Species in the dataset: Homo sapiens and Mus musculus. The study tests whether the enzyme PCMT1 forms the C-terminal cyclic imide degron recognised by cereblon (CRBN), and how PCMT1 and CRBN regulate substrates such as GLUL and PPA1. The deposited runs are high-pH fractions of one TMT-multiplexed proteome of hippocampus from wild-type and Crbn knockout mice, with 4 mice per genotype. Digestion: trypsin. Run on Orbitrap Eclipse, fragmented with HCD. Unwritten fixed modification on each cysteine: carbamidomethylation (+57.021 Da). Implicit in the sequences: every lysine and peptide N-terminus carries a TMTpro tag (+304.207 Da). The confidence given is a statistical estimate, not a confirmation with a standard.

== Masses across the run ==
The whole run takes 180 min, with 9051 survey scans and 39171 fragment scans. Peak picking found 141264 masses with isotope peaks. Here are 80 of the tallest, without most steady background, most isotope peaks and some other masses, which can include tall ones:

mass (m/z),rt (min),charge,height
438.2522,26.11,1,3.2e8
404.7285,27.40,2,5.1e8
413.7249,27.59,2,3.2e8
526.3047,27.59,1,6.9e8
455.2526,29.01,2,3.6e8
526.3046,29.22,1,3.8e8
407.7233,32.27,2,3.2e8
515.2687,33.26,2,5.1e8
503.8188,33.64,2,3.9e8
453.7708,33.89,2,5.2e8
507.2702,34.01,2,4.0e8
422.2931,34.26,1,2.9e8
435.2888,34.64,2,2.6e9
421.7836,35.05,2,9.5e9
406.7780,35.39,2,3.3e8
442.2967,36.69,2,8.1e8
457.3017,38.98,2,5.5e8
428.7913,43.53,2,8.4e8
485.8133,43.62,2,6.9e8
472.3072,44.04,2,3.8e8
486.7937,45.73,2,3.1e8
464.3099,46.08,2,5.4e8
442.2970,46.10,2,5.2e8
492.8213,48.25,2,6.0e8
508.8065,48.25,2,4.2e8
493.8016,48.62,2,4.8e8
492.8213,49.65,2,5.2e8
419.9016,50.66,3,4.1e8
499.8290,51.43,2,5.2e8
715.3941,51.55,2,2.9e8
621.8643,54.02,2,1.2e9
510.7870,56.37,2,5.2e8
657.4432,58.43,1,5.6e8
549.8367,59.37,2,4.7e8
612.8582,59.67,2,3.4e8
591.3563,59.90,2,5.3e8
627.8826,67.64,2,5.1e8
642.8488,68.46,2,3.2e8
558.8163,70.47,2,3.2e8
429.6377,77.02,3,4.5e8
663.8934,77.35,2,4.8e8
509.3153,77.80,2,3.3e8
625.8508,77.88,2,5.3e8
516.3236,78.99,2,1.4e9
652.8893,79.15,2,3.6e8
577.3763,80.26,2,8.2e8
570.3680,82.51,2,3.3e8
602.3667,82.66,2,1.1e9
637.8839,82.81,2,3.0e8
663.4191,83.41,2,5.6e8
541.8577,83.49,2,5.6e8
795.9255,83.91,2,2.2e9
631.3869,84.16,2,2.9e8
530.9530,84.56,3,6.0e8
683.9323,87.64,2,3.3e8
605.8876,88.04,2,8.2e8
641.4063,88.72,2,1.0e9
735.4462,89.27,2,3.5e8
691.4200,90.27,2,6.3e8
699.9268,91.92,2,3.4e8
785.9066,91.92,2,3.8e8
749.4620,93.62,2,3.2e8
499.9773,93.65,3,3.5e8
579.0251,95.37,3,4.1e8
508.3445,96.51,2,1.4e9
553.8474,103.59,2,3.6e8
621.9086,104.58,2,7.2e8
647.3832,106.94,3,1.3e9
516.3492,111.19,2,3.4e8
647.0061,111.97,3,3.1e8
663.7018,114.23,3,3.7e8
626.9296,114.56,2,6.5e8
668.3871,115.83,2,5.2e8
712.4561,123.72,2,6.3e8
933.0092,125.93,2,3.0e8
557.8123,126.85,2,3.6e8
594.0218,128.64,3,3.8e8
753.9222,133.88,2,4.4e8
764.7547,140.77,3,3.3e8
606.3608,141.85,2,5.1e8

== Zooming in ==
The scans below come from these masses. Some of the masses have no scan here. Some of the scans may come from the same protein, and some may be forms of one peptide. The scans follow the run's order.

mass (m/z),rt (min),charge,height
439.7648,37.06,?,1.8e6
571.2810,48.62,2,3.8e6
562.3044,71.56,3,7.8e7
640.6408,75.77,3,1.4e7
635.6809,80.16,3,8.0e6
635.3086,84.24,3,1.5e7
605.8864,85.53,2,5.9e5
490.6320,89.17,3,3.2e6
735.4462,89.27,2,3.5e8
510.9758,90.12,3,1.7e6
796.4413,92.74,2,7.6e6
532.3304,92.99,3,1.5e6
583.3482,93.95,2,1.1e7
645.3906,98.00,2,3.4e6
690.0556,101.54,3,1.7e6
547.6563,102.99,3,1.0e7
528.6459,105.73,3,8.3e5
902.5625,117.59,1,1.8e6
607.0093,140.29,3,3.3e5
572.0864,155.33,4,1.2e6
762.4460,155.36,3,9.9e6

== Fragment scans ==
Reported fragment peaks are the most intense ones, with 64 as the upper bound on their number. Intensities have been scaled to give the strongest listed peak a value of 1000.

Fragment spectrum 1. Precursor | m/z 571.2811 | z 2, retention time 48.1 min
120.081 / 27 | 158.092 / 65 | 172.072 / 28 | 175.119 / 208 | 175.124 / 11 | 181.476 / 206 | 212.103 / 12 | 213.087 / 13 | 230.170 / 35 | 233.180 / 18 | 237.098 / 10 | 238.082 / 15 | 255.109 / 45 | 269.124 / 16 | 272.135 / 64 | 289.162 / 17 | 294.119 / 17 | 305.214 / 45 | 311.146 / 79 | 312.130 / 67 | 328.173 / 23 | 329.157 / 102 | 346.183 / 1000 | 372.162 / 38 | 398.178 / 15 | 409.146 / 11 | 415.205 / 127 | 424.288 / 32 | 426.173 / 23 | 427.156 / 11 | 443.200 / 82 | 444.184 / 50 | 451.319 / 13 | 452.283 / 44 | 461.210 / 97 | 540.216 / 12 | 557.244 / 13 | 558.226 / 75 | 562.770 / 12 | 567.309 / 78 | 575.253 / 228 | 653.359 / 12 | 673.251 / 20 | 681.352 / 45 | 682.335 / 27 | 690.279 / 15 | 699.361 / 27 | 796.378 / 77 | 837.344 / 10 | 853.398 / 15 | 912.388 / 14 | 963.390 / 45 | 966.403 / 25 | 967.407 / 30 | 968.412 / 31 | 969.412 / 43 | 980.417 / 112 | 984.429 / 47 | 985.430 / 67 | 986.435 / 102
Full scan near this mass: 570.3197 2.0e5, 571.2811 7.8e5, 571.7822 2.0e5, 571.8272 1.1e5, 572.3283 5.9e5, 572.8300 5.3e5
What it could be:
1) FDNN[Deamidated]GNR (secure)
From: Protein kinase C beta type (Prkcb, P68404)
Peak assignments: y1 175.119, y2 289.162, y3 346.183, y4 461.210, y5 575.253, y6 690.279, b1 452.283, b2 567.309, b3 681.352, b4 796.378, b5 853.398, y1-NH3 158.092, y2-NH3 272.135, y3-H2O 328.173, y3-NH3 329.157, y4-H2O 443.200, y4-NH3 444.184, y5-NH3 558.226, y6-NH3 673.251, a1 424.288, a3 653.359, precursor-NH3++ 562.770, internal GN 172.072, F immonium 120.081, whole tag 305.214

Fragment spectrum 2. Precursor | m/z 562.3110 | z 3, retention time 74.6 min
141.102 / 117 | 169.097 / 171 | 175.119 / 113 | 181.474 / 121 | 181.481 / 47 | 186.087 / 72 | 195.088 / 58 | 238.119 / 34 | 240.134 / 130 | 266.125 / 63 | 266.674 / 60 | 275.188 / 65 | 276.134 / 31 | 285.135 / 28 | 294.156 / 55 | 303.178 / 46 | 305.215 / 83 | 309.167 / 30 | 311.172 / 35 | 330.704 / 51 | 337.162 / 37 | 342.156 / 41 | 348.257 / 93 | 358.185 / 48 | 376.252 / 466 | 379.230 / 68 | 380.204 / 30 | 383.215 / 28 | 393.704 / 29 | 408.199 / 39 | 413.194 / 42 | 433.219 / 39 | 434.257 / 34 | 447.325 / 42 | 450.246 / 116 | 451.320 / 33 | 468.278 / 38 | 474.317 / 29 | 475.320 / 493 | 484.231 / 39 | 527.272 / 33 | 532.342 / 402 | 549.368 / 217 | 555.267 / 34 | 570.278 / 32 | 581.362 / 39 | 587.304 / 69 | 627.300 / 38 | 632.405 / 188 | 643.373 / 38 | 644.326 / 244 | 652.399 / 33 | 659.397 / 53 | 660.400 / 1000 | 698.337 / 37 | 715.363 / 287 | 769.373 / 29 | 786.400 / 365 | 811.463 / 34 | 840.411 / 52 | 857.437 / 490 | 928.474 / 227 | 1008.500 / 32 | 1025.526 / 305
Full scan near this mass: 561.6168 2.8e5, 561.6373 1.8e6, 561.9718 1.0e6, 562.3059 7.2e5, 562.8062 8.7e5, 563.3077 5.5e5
What it could be:
1) AVGQPAAAAGHFQR (secure)
From: 40-kDa huntingtin-associated protein (F8a1, Q00558)
Peak assignments: y1 175.119, y2 303.178, y3 450.246, y4 587.304, y4++ 294.156, y5 644.326, y6 715.363, y6++ 358.185, y7 786.400, y7++ 393.704, y8 857.437, y9 928.474, y10 1025.526, b1 376.252, b2 475.320, b3 532.342, b4 660.400, y3-NH3 433.219, y4-NH3 570.278, y5-NH3 627.300, y6-NH3 698.337, y7-NH3 769.373, y8-NH3 840.411, y10-NH3 1008.500, b4-NH3 643.373, b6-NH3 811.463, a1 348.257, a2 447.325, a4 632.405, internal PA-CO 141.102, internal PA 169.097, internal GQ 186.087, internal GH 195.088, internal PAA 240.134, internal AGH 266.125, internal FQ 276.134, internal HF 285.135, internal PAAA 311.172, internal AAGH 337.162, internal GHF 342.156, internal HFQ 413.194, whole tag 305.215

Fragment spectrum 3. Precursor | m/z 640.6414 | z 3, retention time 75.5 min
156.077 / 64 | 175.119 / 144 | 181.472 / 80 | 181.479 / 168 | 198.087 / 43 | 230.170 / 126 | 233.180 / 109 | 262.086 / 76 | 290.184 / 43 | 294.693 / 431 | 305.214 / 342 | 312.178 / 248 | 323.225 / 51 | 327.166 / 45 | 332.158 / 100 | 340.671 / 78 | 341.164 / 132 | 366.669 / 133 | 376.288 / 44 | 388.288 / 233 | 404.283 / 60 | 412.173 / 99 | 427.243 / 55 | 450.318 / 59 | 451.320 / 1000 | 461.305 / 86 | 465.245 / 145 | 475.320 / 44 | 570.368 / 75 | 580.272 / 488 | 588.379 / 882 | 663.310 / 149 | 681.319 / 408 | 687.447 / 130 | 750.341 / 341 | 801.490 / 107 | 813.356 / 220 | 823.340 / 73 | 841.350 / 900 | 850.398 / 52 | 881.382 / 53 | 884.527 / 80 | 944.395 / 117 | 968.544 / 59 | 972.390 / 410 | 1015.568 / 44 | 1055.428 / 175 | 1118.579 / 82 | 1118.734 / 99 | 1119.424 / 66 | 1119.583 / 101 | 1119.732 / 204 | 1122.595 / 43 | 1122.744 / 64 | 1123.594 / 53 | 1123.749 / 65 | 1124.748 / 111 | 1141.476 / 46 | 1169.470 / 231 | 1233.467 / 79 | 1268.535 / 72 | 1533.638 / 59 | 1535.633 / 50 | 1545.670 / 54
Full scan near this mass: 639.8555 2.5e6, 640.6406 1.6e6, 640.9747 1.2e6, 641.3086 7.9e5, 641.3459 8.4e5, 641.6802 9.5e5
What it could be:
1) CDTCMM[Oxidation]NVHK (probable)
From: Protein kinase C beta type (Prkcb, P68404)
Peak assignments: y1 451.320, y2 588.379, y2++ 294.693, y3 687.447, y4 801.490, b1 465.245, b2 580.272, b3 681.319, b4 841.350, b5 972.390, b6 1119.424, b7 1233.467, y2-H2O 570.368, y5-CH4SO 884.527, y6-CH4SO 1015.568, b3-H2O 663.310, b4-H2O 823.340, b6-CH4SO 1055.428, b7-CH4SO 1169.470, b8-CH4SO 1268.535, a4 813.356, a5 944.395, internal TC 262.086, whole tag 305.214

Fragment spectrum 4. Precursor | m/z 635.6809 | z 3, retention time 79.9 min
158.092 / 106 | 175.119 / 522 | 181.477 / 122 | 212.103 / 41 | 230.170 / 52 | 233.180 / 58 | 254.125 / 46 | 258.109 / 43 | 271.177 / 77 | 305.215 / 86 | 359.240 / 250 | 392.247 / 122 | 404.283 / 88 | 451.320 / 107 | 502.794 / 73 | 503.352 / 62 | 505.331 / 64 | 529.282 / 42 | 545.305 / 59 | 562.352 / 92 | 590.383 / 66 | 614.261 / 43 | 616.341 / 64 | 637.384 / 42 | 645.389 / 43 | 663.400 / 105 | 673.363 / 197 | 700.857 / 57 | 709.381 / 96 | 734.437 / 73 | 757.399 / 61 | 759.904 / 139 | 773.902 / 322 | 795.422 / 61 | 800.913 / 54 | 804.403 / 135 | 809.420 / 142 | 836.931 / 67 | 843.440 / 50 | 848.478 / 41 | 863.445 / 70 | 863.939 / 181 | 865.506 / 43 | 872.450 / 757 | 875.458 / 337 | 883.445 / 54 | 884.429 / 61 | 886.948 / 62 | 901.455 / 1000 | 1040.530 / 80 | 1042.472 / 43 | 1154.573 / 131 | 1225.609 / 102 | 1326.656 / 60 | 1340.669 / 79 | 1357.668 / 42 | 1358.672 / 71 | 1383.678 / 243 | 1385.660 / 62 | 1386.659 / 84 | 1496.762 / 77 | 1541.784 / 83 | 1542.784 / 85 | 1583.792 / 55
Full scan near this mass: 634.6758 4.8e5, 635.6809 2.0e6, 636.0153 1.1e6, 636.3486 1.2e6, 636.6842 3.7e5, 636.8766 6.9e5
What it could be:
1) SIGTANRPMGAGEALR (secure)
From: Interleukin enhancer-binding factor 3 (Ilf3, Q9Z1X4)
Peak assignments: y1 175.119, y3 359.240, y5 545.305, y6 616.341, y7 673.363, y8 804.403, y9 901.455, y10++ 529.282, y14++ 700.857, y15++ 757.399, b1 392.247, b2 505.331, b3 562.352, b4 663.400, b5 734.437, b6 848.478, b7++ 502.794, b12++ 709.381, b13++ 773.902, b14++ 809.420, y1-NH3 158.092, y2-NH3 271.177, y9-H2O 883.445, y9-NH3 884.429, y10-NH3 1040.530, y11-NH3 1154.573, y12-NH3 1225.609, y13-NH3 1326.656, y14-NH3 1383.678, y15-NH3 1496.762, b4-H2O 645.389, b14-NH3++ 800.913, internal AGE 258.109, whole tag 305.215

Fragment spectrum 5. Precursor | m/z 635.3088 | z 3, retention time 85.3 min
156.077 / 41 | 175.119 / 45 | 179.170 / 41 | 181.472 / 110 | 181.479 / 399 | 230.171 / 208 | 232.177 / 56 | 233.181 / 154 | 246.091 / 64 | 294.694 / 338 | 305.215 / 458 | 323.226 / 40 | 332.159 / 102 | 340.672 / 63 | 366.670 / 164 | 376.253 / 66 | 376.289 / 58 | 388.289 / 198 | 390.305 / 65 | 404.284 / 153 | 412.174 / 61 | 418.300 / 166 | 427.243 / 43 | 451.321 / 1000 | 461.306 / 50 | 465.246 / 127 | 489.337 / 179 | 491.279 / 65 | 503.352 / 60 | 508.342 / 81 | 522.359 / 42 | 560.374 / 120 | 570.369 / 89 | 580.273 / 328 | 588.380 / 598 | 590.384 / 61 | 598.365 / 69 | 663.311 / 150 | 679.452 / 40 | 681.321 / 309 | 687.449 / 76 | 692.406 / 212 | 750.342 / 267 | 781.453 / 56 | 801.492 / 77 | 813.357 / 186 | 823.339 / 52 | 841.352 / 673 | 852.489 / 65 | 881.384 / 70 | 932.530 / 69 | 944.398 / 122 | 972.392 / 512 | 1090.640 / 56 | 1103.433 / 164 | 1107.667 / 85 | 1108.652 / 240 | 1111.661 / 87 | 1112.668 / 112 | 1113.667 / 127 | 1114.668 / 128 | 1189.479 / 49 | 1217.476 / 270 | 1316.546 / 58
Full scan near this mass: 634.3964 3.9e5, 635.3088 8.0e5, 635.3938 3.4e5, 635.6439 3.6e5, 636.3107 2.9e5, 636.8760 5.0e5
Relative to scan 3, this peptide measures about 16.00 Da lighter. Shared peaks include that scan's b3, b4, b5, y1, y2, y2++, y3 and y4. Moved by the same mass: scan 3's b6 to 1103.433, b7 to 1217.476.
What it could be:
1) CDTCMMNVHK (secure)
From: Protein kinase C beta type (Prkcb, P68404)
Peak assignments: y1 451.321, y2 588.380, y2++ 294.694, y3 687.449, y4 801.492, y5 932.530, b1 465.246, b2 580.273, b3 681.321, b4 841.352, b5 972.392, b6 1103.433, b7 1217.476, b8 1316.546, y2-H2O 570.369, b3-H2O 663.311, b4-H2O 823.339, a4 813.357, a5 944.398, a7 1189.479, internal MN 246.091, whole tag 305.215

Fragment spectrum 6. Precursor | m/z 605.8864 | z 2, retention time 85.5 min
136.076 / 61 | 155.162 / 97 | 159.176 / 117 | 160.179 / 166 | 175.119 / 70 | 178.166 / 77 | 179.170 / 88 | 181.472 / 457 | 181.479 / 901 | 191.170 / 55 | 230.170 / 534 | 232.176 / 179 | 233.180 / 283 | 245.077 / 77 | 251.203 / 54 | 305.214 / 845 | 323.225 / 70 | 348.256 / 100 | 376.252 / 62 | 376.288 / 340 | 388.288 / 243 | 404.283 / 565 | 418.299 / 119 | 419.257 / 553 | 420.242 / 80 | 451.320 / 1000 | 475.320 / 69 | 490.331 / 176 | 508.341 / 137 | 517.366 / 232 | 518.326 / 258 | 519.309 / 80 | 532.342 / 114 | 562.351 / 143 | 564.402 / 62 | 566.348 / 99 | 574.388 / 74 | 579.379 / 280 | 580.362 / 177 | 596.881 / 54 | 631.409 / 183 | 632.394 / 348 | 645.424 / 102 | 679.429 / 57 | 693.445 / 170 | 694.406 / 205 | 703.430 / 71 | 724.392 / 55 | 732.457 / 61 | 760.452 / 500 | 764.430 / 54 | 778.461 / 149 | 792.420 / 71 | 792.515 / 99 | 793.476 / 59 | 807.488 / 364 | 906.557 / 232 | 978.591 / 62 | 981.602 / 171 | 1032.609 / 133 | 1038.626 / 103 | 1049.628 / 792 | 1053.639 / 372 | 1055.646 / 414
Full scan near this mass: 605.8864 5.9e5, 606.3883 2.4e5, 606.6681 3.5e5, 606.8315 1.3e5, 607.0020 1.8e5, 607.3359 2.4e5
What it could be: none found

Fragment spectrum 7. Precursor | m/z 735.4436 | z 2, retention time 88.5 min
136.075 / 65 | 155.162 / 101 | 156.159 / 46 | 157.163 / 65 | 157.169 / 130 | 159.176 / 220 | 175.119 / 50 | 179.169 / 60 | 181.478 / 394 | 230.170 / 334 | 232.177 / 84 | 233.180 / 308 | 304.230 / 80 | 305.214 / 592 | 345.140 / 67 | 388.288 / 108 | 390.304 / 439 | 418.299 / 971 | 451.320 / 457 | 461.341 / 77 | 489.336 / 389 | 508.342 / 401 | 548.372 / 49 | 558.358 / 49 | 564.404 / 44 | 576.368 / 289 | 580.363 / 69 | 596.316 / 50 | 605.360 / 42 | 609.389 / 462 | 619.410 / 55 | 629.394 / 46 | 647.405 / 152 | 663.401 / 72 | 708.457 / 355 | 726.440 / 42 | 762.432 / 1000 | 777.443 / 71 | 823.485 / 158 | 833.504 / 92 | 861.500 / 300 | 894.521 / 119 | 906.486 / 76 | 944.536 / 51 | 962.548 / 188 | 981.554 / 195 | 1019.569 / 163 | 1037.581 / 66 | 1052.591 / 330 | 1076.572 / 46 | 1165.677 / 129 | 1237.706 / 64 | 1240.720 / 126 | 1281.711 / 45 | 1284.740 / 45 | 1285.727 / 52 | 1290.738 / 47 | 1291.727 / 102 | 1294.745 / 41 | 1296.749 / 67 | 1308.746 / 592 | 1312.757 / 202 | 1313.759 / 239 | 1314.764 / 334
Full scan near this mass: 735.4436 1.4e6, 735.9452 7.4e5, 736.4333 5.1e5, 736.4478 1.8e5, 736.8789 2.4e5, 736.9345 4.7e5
What it could be:
1) LASADVTGK (secure)
From: WD repeat-containing protein 11 (Wdr11, Q8K1X1)
Peak assignments: y1 451.320, y2 508.342, y3 609.389, y4 708.457, y5 823.485, y6 894.521, y7 981.554, y8 1052.591, b1 418.299, b2 489.336, b3 576.368, b4 647.405, b5 762.432, b6 861.500, b7 962.548, b8 1019.569, b3-H2O 558.358, b4-H2O 629.394, b7-H2O 944.536, a1 390.304, a2 461.341, a3 548.372, a4 619.410, a6 833.504, precursor-H2O++ 726.440, internal ASAD 345.140, whole tag 305.214

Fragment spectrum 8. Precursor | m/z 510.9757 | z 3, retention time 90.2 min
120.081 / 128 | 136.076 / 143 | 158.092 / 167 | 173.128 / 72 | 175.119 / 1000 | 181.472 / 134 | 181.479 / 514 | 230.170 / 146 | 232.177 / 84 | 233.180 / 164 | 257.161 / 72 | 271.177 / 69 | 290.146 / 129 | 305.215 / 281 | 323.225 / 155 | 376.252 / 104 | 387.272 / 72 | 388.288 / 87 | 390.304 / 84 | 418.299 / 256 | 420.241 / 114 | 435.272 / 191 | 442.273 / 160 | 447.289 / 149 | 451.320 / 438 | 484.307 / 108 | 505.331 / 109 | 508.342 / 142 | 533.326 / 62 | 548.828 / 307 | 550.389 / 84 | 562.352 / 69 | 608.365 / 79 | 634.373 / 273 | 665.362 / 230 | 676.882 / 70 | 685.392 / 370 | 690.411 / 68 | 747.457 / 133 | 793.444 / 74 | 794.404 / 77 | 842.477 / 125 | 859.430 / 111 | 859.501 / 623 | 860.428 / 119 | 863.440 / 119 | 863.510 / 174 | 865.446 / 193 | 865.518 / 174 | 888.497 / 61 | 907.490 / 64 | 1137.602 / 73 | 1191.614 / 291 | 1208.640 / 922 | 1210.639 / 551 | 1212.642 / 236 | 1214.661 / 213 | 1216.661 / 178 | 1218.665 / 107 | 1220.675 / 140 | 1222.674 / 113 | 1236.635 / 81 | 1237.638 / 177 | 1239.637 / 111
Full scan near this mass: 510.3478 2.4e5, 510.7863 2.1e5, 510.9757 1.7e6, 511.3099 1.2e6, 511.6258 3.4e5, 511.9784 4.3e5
What it could be:
1) KETEFLR (secure)
From: Serine/threonine-protein kinase 38-like (Stk38l, Q7TSE6) (or a close relative)
Peak assignments: y1 175.119, y3 435.272, y5 665.362, y6 794.404, b3++ 484.307, b4++ 548.828, y1-NH3 158.092, y2-NH3 271.177, F immonium 120.081, whole tag 305.215

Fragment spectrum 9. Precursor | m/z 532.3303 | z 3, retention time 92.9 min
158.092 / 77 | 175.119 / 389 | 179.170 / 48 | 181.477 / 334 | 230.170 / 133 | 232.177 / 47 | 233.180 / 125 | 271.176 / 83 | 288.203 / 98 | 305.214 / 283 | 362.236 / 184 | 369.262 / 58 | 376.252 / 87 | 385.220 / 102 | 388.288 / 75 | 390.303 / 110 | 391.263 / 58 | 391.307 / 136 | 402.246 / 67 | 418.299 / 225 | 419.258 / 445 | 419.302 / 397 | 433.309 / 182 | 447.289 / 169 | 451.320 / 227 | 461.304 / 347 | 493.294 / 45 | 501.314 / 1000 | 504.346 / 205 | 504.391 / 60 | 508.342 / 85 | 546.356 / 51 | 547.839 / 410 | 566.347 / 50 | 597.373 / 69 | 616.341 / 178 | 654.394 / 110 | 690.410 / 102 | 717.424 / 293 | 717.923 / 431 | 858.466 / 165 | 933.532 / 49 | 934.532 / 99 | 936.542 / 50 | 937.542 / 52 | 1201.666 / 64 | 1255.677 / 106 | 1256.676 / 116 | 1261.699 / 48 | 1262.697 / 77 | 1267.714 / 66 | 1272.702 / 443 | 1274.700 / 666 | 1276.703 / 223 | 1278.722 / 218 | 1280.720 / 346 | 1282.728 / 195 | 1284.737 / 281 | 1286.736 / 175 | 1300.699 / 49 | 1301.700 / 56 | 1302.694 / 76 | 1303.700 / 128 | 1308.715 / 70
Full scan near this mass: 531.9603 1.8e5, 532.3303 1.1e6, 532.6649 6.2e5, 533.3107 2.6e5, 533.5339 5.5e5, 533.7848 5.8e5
What it could be:
1) KLEDVNIR (secure)
From: Isoform 3 of Tumor protein D52 (Tpd52, Q62393-3) (or a close relative)
Peak assignments: y1 175.119, y2 288.203, y3 402.246, y4 501.314, y5 616.341, y7 858.466, b1++ 369.262, b4++ 547.839, b5++ 597.373, b6++ 654.394, y1-NH3 158.092, y2-NH3 271.176, y3-NH3 385.220, whole tag 305.214

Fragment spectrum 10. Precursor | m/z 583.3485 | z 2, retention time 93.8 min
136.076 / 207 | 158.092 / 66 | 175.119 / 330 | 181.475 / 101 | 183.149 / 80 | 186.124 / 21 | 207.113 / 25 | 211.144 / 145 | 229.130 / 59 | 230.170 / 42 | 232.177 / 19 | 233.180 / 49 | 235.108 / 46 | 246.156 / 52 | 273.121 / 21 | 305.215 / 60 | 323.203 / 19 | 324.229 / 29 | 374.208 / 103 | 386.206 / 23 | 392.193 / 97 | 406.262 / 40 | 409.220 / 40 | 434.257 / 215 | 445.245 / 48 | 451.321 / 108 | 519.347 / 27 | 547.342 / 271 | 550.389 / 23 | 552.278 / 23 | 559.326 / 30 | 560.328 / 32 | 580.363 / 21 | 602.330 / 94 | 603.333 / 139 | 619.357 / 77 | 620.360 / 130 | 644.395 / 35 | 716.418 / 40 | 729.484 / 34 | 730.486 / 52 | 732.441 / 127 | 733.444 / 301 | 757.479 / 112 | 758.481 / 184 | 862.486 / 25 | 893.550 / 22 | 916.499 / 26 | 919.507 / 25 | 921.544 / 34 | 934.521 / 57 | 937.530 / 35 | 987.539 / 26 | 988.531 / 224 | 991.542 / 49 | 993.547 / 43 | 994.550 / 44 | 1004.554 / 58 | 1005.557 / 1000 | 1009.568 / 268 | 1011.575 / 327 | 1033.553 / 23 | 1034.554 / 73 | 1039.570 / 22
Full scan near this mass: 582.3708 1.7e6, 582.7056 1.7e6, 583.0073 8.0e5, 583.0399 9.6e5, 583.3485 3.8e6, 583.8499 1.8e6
What it could be:
1) ELPLYAR (secure)
From: Long-chain fatty acid transport protein 4 (Slc27a4, Q91VE0)
Peak assignments: y1 175.119, y2 246.156, y3 409.220, y5 619.357, y6 732.441, b1 434.257, b2 547.342, b3 644.395, b4 757.479, y1-NH3 158.092, y2-NH3 229.130, y3-NH3 392.193, y5-NH3 602.330, a1 406.262, a2 519.347, a4 729.484, internal LPL 324.229, internal PLY 374.208, internal PLYA 445.245, Y immonium 136.076, whole tag 305.215

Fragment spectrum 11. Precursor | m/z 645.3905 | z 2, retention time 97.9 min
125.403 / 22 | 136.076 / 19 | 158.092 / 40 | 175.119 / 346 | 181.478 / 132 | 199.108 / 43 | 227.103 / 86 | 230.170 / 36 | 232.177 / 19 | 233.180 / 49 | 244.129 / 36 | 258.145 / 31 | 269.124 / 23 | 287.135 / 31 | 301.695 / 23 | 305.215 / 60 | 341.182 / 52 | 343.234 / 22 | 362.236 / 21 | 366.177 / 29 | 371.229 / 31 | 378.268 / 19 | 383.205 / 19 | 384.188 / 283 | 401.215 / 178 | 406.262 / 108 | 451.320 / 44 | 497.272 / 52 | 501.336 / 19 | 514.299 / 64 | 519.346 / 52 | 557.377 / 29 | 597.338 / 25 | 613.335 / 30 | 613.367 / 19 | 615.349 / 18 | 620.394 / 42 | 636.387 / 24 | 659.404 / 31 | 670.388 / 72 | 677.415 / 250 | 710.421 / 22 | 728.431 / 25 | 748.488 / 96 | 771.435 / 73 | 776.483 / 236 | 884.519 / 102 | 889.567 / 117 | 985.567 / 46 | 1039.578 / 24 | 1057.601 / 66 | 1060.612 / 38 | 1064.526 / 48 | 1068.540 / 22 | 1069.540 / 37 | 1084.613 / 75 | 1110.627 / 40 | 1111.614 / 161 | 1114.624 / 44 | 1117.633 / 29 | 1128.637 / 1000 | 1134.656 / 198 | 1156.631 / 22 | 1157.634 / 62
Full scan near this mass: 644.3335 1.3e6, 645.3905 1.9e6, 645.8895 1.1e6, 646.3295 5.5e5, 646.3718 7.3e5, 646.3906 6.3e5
What it could be:
1) TLTGVLPER (secure)
From: Ubiquitin-like domain-containing CTD phosphatase 1 (Ublcp1, Q8BGR9)
Peak assignments: y1 175.119, y3 401.215, y4 514.299, y5 613.367, y6 670.388, y7 771.435, y8 884.519, b1 406.262, b2 519.346, b3 620.394, b4 677.415, b5 776.483, b6 889.567, y1-NH3 158.092, y2-NH3 287.135, y3-H2O 383.205, y3-NH3 384.188, y4-NH3 497.272, b2-H2O 501.336, b4-H2O 659.404, a1 378.268, a5 748.488, precursor-H2O++ 636.387, internal PE-CO 199.108, internal PE 227.103, internal TGV 258.145, internal LTGV 371.229, whole tag 305.215

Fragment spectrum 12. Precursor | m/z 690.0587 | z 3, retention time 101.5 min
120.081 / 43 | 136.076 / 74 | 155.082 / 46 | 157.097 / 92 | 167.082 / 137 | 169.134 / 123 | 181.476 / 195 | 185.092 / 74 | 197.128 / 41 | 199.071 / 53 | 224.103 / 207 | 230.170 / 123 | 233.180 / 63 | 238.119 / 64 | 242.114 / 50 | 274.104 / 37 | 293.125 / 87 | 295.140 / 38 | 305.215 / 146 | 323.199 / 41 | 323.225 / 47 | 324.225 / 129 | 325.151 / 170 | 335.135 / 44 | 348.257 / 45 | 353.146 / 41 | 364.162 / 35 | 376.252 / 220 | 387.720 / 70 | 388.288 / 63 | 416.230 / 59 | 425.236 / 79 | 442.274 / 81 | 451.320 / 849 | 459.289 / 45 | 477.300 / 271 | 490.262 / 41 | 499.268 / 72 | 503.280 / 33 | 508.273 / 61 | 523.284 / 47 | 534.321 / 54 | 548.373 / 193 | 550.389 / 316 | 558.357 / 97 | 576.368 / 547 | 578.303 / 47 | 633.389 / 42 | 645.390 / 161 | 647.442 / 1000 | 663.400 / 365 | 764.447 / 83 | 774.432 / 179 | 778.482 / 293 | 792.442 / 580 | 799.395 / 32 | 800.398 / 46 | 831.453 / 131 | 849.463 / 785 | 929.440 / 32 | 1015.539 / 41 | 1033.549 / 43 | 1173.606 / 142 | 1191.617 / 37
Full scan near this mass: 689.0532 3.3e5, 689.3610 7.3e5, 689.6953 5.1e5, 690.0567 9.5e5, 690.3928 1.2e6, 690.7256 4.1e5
What it could be:
1) ATVSEGPSASVMPVK (secure)
From: Phosphatidylinositol 4-phosphate 5-kinase type-1 alpha (Pip5k1a, P70182)
Peak assignments: y1 451.320, y2 550.389, y3 647.442, y3++ 324.225, y4 778.482, b1 376.252, b2 477.300, b3 576.368, b4 663.400, b5 792.442, b6 849.463, b8 1033.549, b10 1191.617, b2-H2O 459.289, b3-H2O 558.357, b4-H2O 645.390, b5-H2O 774.432, b6-H2O 831.453, b8-H2O 1015.539, b10-H2O 1173.606, a1 348.257, a3 548.373, a5 764.447, internal GP 155.082, internal PS-CO 157.097, internal PS-H2O 167.082, internal PV-CO 169.134, internal PS 185.092, internal PV 197.128, internal GPS-H2O 224.103, internal GPS 242.114, internal SEG 274.104, whole tag 305.215

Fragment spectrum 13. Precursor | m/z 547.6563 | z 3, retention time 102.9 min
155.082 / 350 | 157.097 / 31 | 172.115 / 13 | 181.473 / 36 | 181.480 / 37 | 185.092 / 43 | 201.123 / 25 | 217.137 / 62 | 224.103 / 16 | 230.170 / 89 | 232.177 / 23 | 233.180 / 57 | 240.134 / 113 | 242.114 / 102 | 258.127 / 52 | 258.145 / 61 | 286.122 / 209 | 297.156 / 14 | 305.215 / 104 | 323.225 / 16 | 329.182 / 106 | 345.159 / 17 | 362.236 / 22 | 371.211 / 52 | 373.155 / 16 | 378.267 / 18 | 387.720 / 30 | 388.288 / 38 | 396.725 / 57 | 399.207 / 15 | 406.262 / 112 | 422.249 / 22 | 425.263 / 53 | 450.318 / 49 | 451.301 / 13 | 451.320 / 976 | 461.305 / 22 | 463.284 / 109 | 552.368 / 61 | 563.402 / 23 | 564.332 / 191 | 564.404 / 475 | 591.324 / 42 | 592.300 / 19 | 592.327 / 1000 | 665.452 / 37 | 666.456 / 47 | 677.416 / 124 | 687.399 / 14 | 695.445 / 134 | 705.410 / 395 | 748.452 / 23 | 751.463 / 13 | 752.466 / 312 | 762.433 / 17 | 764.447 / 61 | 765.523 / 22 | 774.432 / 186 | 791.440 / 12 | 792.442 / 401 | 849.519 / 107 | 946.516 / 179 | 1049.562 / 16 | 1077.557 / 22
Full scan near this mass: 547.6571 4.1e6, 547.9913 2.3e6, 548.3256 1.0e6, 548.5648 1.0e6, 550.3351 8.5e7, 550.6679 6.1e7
What it could be: unidentified

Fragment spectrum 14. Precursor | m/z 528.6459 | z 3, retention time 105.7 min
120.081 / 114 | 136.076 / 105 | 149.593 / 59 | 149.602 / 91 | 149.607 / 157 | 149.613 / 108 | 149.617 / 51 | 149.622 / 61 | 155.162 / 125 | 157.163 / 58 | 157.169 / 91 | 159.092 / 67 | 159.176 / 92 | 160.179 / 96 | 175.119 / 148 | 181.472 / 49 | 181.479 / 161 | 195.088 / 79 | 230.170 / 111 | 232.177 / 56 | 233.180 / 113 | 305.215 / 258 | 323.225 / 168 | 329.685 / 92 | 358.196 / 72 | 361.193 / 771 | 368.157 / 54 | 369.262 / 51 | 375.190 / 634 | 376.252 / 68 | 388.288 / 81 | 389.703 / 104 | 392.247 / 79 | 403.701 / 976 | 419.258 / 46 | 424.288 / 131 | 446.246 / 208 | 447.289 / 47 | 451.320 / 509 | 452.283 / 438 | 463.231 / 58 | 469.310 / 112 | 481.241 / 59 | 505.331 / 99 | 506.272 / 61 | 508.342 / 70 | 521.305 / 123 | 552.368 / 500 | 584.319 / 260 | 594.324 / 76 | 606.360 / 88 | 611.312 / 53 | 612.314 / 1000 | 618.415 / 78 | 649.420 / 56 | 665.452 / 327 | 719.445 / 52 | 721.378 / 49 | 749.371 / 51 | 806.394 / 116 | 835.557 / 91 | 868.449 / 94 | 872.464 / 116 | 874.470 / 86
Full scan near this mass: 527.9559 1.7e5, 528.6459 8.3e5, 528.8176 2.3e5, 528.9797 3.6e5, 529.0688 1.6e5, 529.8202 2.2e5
What it could be:
1) FCHGILTK (secure)
From: Golgi apparatus protein 1 (Glg1, Q61543)
Peak assignments: y1 451.320, y2 552.368, y3 665.452, y5 835.557, b1 452.283, b2 612.314, b3 749.371, b3++ 375.190, b4 806.394, b4++ 403.701, a1 424.288, a2 584.319, a3 721.378, internal HG 195.088, F immonium 120.081, whole tag 305.215

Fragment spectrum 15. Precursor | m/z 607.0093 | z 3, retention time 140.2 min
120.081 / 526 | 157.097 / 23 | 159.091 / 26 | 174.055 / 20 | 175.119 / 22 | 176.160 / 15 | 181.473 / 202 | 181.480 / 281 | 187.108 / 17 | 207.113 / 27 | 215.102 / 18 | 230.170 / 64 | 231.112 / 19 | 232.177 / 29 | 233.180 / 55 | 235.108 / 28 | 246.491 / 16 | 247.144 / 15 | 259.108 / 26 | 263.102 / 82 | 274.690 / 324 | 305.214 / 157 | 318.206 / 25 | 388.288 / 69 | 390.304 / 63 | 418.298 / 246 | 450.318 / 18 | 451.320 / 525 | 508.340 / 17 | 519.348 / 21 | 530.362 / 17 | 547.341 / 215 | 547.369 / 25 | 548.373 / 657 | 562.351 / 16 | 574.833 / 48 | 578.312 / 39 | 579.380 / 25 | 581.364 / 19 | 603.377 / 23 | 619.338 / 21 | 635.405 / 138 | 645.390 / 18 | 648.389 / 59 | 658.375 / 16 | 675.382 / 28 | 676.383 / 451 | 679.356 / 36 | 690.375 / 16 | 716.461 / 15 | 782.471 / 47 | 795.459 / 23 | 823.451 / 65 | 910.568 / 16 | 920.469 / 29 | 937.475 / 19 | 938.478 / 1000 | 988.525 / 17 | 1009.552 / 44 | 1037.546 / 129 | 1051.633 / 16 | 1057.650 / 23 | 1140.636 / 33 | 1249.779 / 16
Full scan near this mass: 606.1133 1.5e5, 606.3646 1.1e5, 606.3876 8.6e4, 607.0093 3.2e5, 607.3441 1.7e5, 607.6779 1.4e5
What it could be:
1) LEEFDVFSPK (secure)
From: Rho GTPase-activating protein 7 (DLC1, Q96QB1, Homo sapiens)
Peak assignments: y1 451.320, y2 548.373, y2++ 274.690, y3 635.405, y3++ 318.206, y4 782.471, b1 418.298, b2 547.341, b3 676.383, b4 823.451, b5 938.478, b6 1037.546, y2-H2O 530.362, b3-H2O 658.375, b5-H2O 920.469, a1 390.304, a2 519.348, a3 648.389, a4 795.459, a6 1009.552, internal DV-CO 187.108, internal FS-CO 207.113, internal DV 215.102, internal FS 235.108, internal VF 247.144, internal FD 263.102, F immonium 120.081, whole tag 305.214

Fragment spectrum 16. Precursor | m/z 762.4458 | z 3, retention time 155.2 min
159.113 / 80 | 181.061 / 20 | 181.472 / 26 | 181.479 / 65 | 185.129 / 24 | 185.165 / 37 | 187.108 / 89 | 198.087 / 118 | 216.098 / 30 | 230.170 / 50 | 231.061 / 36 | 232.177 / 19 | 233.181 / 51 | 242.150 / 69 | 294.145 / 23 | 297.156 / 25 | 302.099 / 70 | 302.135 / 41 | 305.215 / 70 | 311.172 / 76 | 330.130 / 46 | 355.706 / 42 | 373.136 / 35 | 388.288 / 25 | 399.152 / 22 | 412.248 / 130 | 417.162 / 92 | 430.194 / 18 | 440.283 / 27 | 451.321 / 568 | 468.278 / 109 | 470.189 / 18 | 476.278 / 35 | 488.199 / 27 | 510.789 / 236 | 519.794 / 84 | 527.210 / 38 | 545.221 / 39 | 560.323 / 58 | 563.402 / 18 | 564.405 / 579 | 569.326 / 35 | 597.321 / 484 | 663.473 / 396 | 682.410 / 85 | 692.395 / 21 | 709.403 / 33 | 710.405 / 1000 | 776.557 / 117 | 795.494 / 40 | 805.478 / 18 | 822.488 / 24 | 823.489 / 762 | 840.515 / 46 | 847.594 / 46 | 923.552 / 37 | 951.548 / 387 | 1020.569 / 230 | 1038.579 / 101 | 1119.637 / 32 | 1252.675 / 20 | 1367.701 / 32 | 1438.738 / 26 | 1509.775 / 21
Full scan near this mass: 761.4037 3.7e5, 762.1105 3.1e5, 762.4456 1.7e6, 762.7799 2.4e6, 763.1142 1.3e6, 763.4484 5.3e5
What it could be:
1) YEILQSVDDAAIVIK (secure)
From: Interleukin enhancer-binding factor 3 (Ilf3, Q9Z1X4)
Peak assignments: y1 451.321, y2 564.405, y3 663.473, y4 776.557, y5 847.594, b1 468.278, b2 597.321, b3 710.405, b4 823.489, b5 951.548, b6 1038.579, b8 1252.675, b9 1367.701, b10 1438.738, b11 1509.775, b3-H2O 692.395, b4-H2O 805.478, b6-H2O 1020.569, b7-H2O 1119.637, a1 440.283, a2 569.326, a3 682.410, a4 795.494, a5 923.552, internal SV-CO 159.113, internal AI 185.129, internal SV 187.108, internal QS-H2O 198.087, internal QS 216.098, internal DD 231.061, internal LQ 242.150, internal DDA 302.099, internal SVD 302.135, internal VDD 330.130, internal DDAA 373.136, internal SVDD 417.162, internal QSVD 430.194, whole tag 305.215

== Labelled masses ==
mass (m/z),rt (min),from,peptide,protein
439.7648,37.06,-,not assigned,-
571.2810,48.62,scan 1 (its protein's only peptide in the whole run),FDNN[Deamidated]GNR,Prkcb (rests on one peptide)
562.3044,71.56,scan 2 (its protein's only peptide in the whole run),AVGQPAAAAGHFQR,F8a1 (rests on one peptide)
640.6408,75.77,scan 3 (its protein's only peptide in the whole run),CDTCMM[Oxidation]NVHK,Prkcb (rests on one peptide)
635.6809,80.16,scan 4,SIGTANRPMGAGEALR,Ilf3
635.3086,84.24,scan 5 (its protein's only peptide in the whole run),CDTCMMNVHK,Prkcb (rests on one peptide)
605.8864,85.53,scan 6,not assigned,-
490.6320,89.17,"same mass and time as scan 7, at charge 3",LASADVTGK,Wdr11
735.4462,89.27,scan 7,LASADVTGK,Wdr11
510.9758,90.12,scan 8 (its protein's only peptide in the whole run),KETEFLR,Stk38l (or a close relative) (rests on one peptide)
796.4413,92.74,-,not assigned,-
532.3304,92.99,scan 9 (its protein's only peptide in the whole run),KLEDVNIR,Tpd52 (or a close relative) (rests on one peptide)
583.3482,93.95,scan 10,ELPLYAR,Slc27a4
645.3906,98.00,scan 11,TLTGVLPER,Ublcp1
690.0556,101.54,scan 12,ATVSEGPSASVMPVK,Pip5k1a
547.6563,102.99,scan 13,not assigned,-
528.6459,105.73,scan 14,FCHGILTK,Glg1
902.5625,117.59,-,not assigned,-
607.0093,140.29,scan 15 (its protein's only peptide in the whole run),LEEFDVFSPK,DLC1 (rests on one peptide)
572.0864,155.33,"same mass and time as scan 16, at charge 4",YEILQSVDDAAIVIK,Ilf3
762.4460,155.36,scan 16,YEILQSVDDAAIVIK,Ilf3

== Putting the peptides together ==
- Scans 1, 3 and 5: 2 peptides of Protein kinase C beta type (Prkcb, P68404). These scans cover residues 132-141 and 328-334 of its 671 residues.
- Scans 4 and 16: 2 peptides of Interleukin enhancer-binding factor 3 (Ilf3, Q9Z1X4). These scans cover residues 144-158 and 258-273 of its 898 residues.